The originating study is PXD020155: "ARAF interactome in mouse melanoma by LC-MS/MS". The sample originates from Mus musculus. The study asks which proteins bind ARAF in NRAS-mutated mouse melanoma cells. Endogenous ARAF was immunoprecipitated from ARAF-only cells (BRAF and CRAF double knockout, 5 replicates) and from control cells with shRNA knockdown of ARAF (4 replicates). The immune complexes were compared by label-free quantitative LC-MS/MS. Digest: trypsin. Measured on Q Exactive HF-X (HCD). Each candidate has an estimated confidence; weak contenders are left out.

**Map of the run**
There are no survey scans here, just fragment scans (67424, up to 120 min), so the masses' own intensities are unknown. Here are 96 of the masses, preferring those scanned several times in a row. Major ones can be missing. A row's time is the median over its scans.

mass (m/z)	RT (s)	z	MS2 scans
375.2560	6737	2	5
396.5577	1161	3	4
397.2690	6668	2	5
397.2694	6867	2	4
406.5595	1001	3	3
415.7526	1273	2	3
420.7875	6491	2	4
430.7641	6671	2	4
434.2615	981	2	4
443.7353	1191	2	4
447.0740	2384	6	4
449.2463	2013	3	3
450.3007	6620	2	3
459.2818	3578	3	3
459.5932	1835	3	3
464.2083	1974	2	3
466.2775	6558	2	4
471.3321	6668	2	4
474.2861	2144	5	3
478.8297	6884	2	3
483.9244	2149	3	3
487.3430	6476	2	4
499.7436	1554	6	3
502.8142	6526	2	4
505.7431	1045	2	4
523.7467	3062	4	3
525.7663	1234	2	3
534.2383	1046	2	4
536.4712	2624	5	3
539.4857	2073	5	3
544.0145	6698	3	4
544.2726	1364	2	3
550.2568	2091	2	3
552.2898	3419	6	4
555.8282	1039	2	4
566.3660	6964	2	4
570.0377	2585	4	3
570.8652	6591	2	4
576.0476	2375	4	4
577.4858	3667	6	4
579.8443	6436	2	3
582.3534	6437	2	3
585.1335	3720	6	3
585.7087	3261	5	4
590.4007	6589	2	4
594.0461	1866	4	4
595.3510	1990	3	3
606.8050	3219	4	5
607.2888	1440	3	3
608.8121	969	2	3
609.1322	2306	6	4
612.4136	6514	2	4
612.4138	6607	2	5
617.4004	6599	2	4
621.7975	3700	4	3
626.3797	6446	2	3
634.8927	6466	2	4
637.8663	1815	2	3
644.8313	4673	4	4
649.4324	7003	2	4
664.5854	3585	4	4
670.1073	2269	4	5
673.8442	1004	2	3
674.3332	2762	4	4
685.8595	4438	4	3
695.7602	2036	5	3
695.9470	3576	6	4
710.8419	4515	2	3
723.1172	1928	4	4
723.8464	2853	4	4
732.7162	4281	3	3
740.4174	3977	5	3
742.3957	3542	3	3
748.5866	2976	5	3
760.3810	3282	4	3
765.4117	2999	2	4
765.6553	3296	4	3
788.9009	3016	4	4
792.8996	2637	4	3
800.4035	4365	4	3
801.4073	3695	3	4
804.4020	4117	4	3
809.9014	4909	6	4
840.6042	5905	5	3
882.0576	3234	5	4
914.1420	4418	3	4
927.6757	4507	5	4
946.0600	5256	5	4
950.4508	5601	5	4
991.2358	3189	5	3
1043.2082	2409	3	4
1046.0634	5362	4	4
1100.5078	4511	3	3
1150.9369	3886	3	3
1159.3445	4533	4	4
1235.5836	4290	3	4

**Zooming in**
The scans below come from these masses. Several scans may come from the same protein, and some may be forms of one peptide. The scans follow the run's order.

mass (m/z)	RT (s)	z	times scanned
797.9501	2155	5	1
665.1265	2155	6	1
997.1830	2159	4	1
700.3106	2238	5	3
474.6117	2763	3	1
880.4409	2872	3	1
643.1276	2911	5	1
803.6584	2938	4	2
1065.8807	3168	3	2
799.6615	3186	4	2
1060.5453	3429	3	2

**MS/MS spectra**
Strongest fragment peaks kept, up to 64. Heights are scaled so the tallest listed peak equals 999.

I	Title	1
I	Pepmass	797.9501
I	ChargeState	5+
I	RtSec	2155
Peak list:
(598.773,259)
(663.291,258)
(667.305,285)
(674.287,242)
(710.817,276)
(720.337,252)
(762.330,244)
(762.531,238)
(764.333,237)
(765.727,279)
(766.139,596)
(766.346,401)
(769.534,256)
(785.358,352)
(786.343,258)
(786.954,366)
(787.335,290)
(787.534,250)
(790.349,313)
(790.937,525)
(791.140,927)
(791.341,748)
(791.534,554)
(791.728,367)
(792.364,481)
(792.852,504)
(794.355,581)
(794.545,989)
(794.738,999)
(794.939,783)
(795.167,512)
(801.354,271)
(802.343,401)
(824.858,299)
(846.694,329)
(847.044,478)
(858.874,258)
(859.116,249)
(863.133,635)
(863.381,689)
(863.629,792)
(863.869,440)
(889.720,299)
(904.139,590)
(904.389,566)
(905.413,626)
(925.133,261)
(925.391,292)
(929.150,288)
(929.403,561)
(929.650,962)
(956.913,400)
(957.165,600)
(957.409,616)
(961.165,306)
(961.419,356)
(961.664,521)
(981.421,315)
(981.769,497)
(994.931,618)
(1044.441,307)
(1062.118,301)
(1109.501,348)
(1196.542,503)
What each peak is:
720.337 y6
905.413 y8
1109.501 y10
1196.542 y11
598.773 y11(2+)
667.305 y12(2+)
710.817 y13(2+)
792.364 y14(2+)
994.931 y18(2+)
846.694 y22(3+)
981.421 y25(3+)
1062.118 y28(3+)
674.287 b6
802.343 b7
1044.441 b10
929.403 y16-NH3(2+)
957.409 y17-H2O(2+)
794.355 precursor-H2O(5+)
794.545 precursor-NH3(5+)
Ranking:
1) GSQTYHQGGQFEQHFQHGGYQYSHSGFGQGRHYTS: high, 90%

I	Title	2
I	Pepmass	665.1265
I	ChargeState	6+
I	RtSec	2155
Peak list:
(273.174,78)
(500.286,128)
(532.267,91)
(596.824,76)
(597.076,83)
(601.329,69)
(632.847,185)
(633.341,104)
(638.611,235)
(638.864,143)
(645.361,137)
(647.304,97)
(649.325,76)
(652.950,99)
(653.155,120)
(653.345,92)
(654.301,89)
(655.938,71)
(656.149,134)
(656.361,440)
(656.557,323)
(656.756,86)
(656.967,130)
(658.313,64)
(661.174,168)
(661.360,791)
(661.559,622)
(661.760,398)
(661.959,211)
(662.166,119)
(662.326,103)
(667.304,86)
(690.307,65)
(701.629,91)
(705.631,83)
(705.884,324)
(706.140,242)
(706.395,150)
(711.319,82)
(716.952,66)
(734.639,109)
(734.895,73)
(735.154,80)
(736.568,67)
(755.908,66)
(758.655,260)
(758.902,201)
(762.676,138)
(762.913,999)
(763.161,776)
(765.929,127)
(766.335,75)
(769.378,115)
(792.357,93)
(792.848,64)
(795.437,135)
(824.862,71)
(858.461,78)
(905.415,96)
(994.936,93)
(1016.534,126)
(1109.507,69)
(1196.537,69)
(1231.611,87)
Same neutral mass as scan 1, at another charge and at about the same time. Shared peaks include that scan's y8, y10, y11, y12(2+), y14(2+) and y18(2+).
What each peak is:
905.415 y8
1109.507 y10
1196.537 y11
667.304 y12(2+)
792.357 y14(2+)
994.936 y18(2+)
Ranking:
1) GSQTYHQGGQFEQHFQHGGYQYSHSGFGQGRHYTS: low, 60%

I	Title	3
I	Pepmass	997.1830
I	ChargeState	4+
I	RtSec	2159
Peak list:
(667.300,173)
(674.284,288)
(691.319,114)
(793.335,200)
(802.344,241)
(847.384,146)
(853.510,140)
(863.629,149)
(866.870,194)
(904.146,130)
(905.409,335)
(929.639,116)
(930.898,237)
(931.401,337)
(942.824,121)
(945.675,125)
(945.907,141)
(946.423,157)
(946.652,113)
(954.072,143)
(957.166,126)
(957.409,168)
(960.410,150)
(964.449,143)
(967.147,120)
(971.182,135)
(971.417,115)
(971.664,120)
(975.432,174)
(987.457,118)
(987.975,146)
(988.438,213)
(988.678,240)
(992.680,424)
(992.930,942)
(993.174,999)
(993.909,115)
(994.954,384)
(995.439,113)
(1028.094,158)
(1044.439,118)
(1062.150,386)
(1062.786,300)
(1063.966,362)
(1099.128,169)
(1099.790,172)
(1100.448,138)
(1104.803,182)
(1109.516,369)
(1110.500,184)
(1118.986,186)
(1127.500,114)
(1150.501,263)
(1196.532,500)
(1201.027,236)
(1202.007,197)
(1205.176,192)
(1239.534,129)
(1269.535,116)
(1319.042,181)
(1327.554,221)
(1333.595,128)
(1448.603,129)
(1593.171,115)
The same neutral mass as scan 1, in a different charge state and at about the same time. The peaks in common include scan 1's b6, b7, b10, y8, y10, y11 and y12(2+).
What each peak is:
905.409 y8
1109.516 y10
1196.532 y11
1333.595 y12
667.300 y12(2+)
1127.500 y20(2+)
1201.027 y21(2+)
1269.535 y22(2+)
1104.803 y29(3+)
1150.501 y30(3+)
674.284 b6
802.344 b7
1044.439 b10
1448.603 b13
793.335 b14(2+)
866.870 b15(2+)
930.898 b16(2+)
1202.007 b21(2+)
847.384 y15-H2O(2+)
957.409 y17-H2O(2+)
1118.986 y20-NH3(2+)
992.680 precursor-H2O(4+)
992.930 precursor-NH3(4+)
931.401 b16(2+) M+1
993.174 precursor-NH3(4+) M+1
Ranking:
1) GSQTYHQGGQFEQHFQHGGYQYSHSGFGQGRHYTS: high, 90%

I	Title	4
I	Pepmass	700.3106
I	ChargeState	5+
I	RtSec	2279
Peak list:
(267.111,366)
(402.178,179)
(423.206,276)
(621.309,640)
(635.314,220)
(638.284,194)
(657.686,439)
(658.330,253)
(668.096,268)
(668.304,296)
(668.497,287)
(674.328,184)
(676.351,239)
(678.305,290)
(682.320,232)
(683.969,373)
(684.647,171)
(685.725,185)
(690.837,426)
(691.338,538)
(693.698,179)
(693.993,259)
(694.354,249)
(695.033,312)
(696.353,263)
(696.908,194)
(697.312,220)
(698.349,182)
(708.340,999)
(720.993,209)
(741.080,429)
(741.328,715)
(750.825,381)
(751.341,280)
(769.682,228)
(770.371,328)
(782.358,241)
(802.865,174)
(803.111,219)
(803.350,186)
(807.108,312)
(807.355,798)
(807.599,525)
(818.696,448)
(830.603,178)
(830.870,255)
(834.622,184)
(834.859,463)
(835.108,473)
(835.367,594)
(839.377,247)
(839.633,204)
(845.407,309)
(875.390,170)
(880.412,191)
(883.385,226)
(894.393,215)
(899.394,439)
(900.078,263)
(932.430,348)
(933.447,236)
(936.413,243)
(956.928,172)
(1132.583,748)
Compared with scan 3, this peptide measures about 488.19 Da lighter. Shifted by that mass, divided by the ion's charge: scan 3's y11 to 708.340 (y7 here), y12 to 845.407 (y8 here), y12(2+) to 423.206 (y8(2+) here), y21(2+) to 956.928 (y17(2+) here).
What each peak is:
621.309 y6
708.340 y7
845.407 y8
423.206 y8(2+)
932.430 y9
750.825 y14(2+)
883.385 y16(2+)
956.928 y17(2+)
638.284 y17(3+)
683.969 y18(3+)
769.682 y20(3+)
818.696 y21(3+)
899.394 y24(3+)
696.908 precursor-NH3(5+)
402.178 int. TYH
Ranking:
1) GSQTYHQGGQFEQHFQHGGYQYSHSGFGQGR: high, 90%

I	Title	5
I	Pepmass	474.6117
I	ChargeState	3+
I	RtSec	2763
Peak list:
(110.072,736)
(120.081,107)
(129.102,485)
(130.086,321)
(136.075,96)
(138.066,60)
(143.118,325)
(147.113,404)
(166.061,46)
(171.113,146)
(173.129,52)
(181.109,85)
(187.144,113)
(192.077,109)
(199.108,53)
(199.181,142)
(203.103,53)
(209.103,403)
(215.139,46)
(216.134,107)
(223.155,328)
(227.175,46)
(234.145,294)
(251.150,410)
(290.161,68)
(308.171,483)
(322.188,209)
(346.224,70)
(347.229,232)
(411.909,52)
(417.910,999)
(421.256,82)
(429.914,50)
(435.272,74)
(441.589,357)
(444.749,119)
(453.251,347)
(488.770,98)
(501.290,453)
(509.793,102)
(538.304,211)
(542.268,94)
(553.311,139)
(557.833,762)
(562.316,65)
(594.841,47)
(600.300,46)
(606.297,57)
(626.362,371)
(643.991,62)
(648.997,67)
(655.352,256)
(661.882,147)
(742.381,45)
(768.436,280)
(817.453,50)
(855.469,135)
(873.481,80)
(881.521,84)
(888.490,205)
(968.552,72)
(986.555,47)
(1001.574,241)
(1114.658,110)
What each peak is:
147.113 y1
234.145 y2
347.229 y3
817.453 y7
888.490 y8
444.749 y8(2+)
1001.574 y9
501.290 y9(2+)
1114.658 y10
557.833 y10(2+)
626.362 y11(2+)
417.910 y11(3+)
661.882 y12(2+)
441.589 y12(3+)
171.113 b2
308.171 b3
421.256 b4
538.304 b10(2+)
594.841 b11(2+)
129.102 y1-H2O
130.086 y1-NH3
216.134 y2-H2O
290.161 b3-H2O
143.118 a2
181.109 int. AH-CO
199.181 int. LL-CO
209.103 int. AH
223.155 int. HL-CO
227.175 int. LL
251.150 int. HL
322.188 int. AHL
435.272 int. AHLL
110.072 Imm-H
Ranking:
1) VAHLLAARQDLSK: very high, 99%

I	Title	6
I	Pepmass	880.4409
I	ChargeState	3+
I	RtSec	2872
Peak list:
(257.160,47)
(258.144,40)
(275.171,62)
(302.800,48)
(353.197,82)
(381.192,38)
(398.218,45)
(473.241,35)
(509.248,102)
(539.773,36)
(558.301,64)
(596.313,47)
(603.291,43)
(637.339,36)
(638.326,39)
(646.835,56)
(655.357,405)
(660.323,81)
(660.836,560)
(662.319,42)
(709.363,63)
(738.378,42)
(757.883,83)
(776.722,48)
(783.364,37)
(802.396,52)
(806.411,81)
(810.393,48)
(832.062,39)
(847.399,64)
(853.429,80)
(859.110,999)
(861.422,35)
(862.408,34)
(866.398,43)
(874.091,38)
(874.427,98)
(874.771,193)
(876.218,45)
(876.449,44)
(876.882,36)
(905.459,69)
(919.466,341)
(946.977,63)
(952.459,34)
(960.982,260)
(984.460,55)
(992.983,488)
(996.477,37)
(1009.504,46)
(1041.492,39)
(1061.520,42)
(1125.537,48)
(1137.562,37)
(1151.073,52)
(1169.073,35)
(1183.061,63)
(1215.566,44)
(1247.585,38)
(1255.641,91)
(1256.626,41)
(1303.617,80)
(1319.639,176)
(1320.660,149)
What each peak is:
275.171 y2
558.301 y4
655.357 y5
802.396 y6
1125.537 y9
1319.639 y11
660.323 y11(2+)
776.722 y20(3+)
539.773 b10(2+)
596.313 b11(2+)
1320.660 b12
660.836 b12(2+)
709.363 b13(2+)
757.883 b14(2+)
806.411 b15(2+)
919.466 b17(2+)
992.983 b18(2+)
1041.492 b19(2+)
1183.061 b21(2+)
257.160 y2-H2O
258.144 y2-NH3
638.326 y5-NH3
603.291 y10-NH3(2+)
1255.641 y11-CH4SO
1061.520 b10-NH3
1303.617 b12-NH3
984.460 b18-NH3(2+)
859.110 precursor-CH4SO(3+)
874.427 precursor-H2O(3+)
874.771 precursor-NH3(3+)
381.192 int. PPW
509.248 int. PPWQ
Ranking:
1) VPDRGGRPNEIEPPPPEM(ox)PPWQK: high, 90%

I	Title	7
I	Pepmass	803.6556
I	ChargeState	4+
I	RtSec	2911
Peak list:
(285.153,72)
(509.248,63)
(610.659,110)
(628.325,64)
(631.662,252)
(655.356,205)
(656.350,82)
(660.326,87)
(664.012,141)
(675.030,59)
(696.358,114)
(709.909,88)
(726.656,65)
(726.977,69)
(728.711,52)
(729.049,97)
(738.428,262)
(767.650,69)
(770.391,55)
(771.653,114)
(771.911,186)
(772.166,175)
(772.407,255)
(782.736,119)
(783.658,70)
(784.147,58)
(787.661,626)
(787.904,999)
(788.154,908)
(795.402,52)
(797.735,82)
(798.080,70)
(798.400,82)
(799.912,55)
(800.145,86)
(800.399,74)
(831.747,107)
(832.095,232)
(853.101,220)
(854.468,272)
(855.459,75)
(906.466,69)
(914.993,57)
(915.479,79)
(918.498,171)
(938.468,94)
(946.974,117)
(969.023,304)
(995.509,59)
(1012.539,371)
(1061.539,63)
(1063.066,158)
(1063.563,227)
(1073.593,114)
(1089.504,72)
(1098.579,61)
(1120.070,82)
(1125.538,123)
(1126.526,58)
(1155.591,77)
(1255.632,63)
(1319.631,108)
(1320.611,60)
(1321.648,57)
Relative to scan 6, the neutral mass is about 572.29 Da heavier. The peaks in common include scan 6's y5, y9, y11 and y11(2+). Shifted by that mass, divided by the ion's charge: scan 6's b12(2+) to 946.974 (b17(2+) here), b13(2+) to 995.509 (b18(2+) here).
What each peak is:
655.356 y5
1125.538 y9
1319.631 y11
660.326 y11(2+)
946.974 b17(2+)
631.662 b17(3+)
995.509 b18(2+)
664.012 b18(3+)
696.358 b19(3+)
728.711 b20(3+)
853.101 b23(3+)
1061.539 y9-CH4SO
628.325 y11-CH4SO(2+)
1155.591 y20-H2O(2+)
938.468 b17-NH3(2+)
787.661 precursor-CH4SO(4+)
729.049 b20(3+) M+1
Ranking:
1) VLM(ox)GRVPDRGGRPNEIEPPPPEM(ox)PPWQK: low, 60%

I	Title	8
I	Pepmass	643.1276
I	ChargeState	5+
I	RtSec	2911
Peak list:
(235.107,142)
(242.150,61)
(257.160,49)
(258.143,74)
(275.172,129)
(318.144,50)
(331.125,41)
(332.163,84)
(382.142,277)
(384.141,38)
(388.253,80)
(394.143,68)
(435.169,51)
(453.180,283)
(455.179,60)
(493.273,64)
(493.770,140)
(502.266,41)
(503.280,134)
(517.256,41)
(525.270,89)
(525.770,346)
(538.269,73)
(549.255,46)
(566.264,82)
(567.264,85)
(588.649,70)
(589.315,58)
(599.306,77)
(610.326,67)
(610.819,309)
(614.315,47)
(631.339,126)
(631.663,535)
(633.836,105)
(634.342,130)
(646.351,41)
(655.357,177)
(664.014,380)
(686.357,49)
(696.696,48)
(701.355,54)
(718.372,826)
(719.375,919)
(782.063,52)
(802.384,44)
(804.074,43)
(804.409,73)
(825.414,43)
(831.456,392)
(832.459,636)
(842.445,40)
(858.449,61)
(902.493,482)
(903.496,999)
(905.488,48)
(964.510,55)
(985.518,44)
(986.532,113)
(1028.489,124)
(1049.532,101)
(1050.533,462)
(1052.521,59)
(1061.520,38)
Relative to scan 6, this peptide measures about 572.30 Da heavier. Shared peaks include that scan's y2, y5 and y6.
What each peak is:
275.172 y2
655.357 y5
802.384 y6
1028.489 y8
588.649 b16(3+)
631.663 b17(3+)
664.014 b18(3+)
804.074 b22(3+)
257.160 y2-H2O
258.143 y2-NH3
804.409 b22(3+) M+1
Ranking:
1) VLM(ox)GRVPDRGGRPNEIEPPPPEM(ox)PPWQK: high, 90%
Likely also present: SFM(ox)ALSQDIQK (2+), giving b2 235.107, b3 382.142, y3 388.253, b4 453.180, y4 503.280, b5 566.264, y5 631.339, y6 718.372, y7 831.456, y8 902.493, y9 1049.532

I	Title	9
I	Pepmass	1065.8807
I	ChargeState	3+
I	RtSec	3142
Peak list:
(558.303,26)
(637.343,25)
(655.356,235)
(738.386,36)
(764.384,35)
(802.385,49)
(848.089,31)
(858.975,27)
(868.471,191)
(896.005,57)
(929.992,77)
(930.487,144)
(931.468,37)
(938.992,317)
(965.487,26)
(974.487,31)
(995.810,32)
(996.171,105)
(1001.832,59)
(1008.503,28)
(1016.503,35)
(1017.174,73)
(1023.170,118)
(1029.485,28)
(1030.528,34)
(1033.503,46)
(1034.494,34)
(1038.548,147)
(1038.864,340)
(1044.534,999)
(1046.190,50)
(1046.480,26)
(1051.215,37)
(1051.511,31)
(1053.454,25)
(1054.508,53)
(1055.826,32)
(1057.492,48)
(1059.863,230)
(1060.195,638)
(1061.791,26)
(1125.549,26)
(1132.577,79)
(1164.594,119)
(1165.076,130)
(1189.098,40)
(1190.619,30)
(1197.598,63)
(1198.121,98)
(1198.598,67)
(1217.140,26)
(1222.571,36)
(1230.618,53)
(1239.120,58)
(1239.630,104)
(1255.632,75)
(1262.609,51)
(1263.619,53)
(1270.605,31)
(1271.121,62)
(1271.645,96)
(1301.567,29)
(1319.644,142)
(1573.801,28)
Relative to scan 6, the neutral mass is about 556.32 Da heavier. Recurring here: scan 6's y4, y5, y6, y9 and y11. Moved by the same mass, divided by the ion's charge: that scan's b12(2+) to 938.992 (b17(2+) here), b18(2+) to 1271.121 (b23(2+) here).
What each peak is:
558.303 y4
655.356 y5
802.385 y6
1125.549 y9
1222.571 y10
1319.644 y11
1164.594 y20(2+)
1270.605 y22(2+)
868.471 b8
938.992 b17(2+)
1197.598 b22(2+)
1271.121 b23(2+)
1132.577 y20-CH4SO(2+)
929.992 b17-H2O(2+)
930.487 b17-NH3(2+)
1189.098 b22-NH3(2+)
1262.609 b23-NH3(2+)
1059.863 precursor-H2O(3+)
1060.195 precursor-NH3(3+)
Ranking:
1) VLMGRVPDRGGRPNEIEPPPPEM(ox)PPWQK: high, 90%

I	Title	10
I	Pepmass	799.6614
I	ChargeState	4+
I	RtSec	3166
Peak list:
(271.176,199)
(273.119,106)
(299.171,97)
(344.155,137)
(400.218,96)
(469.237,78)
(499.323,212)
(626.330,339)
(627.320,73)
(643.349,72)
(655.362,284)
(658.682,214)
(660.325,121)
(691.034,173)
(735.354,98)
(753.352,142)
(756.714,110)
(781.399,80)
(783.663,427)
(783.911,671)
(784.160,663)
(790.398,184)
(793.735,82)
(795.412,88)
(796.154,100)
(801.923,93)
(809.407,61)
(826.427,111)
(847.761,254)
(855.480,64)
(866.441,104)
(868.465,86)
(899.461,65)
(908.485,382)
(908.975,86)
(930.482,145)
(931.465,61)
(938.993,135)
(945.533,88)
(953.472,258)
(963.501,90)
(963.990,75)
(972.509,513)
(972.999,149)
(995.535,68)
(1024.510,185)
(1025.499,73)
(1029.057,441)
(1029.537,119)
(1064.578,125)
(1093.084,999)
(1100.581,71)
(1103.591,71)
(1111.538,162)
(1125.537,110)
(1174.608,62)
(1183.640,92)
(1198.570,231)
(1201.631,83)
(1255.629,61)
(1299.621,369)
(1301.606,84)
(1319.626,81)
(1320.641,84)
Same neutral mass as scan 9, in a different charge state and at about the same time. Recurring here: that scan's b8, b17(2+) and y9.
What each peak is:
1125.537 y9
660.325 y11(2+)
868.465 b8
938.993 b17(2+)
626.330 b17(3+)
658.682 b18(3+)
691.034 b19(3+)
847.761 b23(3+)
930.482 b17-NH3(2+)
783.663 precursor-CH4SO(4+)
783.911 precursor-CH4SO(4+) M+1
784.160 precursor-CH4SO(4+) M+2
Ranking:
1) VLMGRVPDRGGRPNEIEPPPPEM(ox)PPWQK: low, 60%

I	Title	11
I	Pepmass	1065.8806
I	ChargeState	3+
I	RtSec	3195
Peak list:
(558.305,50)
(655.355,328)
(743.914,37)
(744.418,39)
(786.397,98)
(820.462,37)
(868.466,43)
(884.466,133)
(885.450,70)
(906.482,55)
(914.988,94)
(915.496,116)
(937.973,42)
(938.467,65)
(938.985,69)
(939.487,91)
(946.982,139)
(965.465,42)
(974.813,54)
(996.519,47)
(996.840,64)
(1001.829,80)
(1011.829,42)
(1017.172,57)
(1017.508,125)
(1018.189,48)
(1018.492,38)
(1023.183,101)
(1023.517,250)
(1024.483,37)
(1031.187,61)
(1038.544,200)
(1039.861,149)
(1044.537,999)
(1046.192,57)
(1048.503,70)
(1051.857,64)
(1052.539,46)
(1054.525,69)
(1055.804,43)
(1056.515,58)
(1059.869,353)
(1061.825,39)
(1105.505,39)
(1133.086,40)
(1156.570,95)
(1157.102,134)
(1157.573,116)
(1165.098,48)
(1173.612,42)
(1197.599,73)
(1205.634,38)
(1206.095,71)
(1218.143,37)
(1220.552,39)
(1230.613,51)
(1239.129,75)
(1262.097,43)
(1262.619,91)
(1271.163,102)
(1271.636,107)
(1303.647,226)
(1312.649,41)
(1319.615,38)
What each peak is:
558.305 y4
655.355 y5
786.397 y6
1303.647 y11
1156.570 y20(2+)
1262.619 y22(2+)
884.466 b8
946.982 b17(2+)
1205.634 b22(2+)
820.462 b8-CH4SO
937.973 b17-H2O(2+)
938.467 b17-NH3(2+)
1044.537 precursor-CH4SO(3+)
1059.869 precursor-H2O(3+)
Ranking:
1) VLM(ox)GRVPDRGGRPNEIEPPPPEMPPWQK: low, 60%

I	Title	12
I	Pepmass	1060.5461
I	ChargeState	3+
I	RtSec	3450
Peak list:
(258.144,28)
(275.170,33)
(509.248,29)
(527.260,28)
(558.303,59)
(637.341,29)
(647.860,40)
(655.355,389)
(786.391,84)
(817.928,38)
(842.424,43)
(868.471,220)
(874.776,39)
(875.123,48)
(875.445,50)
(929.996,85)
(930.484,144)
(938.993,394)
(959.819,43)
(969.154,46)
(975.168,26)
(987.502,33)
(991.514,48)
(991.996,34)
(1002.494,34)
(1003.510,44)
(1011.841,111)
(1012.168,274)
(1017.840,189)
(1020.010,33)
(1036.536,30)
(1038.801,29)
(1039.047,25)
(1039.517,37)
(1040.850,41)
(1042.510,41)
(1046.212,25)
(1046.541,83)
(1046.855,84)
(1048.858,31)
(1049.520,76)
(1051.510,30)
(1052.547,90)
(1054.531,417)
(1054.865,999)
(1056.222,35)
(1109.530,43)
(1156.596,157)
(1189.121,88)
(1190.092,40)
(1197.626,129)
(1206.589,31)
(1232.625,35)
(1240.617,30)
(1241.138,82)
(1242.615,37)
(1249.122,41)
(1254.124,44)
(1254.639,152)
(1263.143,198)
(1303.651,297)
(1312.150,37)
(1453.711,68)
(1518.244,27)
Compared with scan 9, the neutral mass is about 16.00 Da lighter. Shared peaks include scan 9's b8, b17(2+), y4 and y5. Shifted by that mass, divided by the ion's charge: scan 9's b23(2+) to 1263.143, y6 to 786.391, y9 to 1109.530, y10 to 1206.589, y11 to 1303.651.
What each peak is:
275.170 y2
558.303 y4
655.355 y5
786.391 y6
1109.530 y9
1206.589 y10
1303.651 y11
1156.596 y20(2+)
1312.150 y23(2+)
868.471 b8
647.860 b12(2+)
817.928 b15(2+)
938.993 b17(2+)
987.502 b18(2+)
1197.626 b22(2+)
1263.143 b23(2+)
258.144 y2-NH3
929.996 b17-H2O(2+)
930.484 b17-NH3(2+)
1189.121 b22-NH3(2+)
1254.124 b23-H2O(2+)
1254.639 b23-NH3(2+)
1054.531 precursor-H2O(3+)
1054.865 precursor-NH3(3+)
509.248 int. PPWQ
Ranking:
1) VLMGRVPDRGGRPNEIEPPPPEMPPWQK: high, 90%

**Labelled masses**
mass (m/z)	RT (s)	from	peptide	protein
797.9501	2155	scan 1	GSQTYHQGGQFEQHFQHGGYQYSHSGFGQGRHYTS	Fam98a
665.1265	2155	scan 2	GSQTYHQGGQFEQHFQHGGYQYSHSGFGQGRHYTS (uncertain)	Fam98a, if the peptide is right
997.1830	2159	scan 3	GSQTYHQGGQFEQHFQHGGYQYSHSGFGQGRHYTS	Fam98a
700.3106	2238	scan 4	GSQTYHQGGQFEQHFQHGGYQYSHSGFGQGR	Fam98a
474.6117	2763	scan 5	VAHLLAARQDLSK	Fam98a
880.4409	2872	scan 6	VPDRGGRPNEIEPPPPEM(ox)PPWQK	Fam98a (or a close relative)
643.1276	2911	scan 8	VLM(ox)GRVPDRGGRPNEIEPPPPEM(ox)PPWQK	Fam98a (or a close relative)
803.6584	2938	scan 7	VLM(ox)GRVPDRGGRPNEIEPPPPEM(ox)PPWQK (uncertain)	Fam98a (or a close relative), if the peptide is right
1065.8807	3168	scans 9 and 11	VLMGRVPDRGGRPNEIEPPPPEM(ox)PPWQK	Fam98a (or a close relative)
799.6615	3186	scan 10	VLMGRVPDRGGRPNEIEPPPPEM(ox)PPWQK (uncertain)	Fam98a (or a close relative), if the peptide is right
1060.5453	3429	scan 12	VLMGRVPDRGGRPNEIEPPPPEMPPWQK	Fam98a (or a close relative)

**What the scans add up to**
- Scans 1, 3, 4, 5, 6, 8, 9 and 12: 5 peptides of Protein FAM98A (Fam98a, Q3TJZ6). These scans cover residues 265-277, 297-324 and 481-515 of its 515 residues. 2 of the peptides could also come from a close relative. Scans 2, 7, 10 and 11 may belong here too.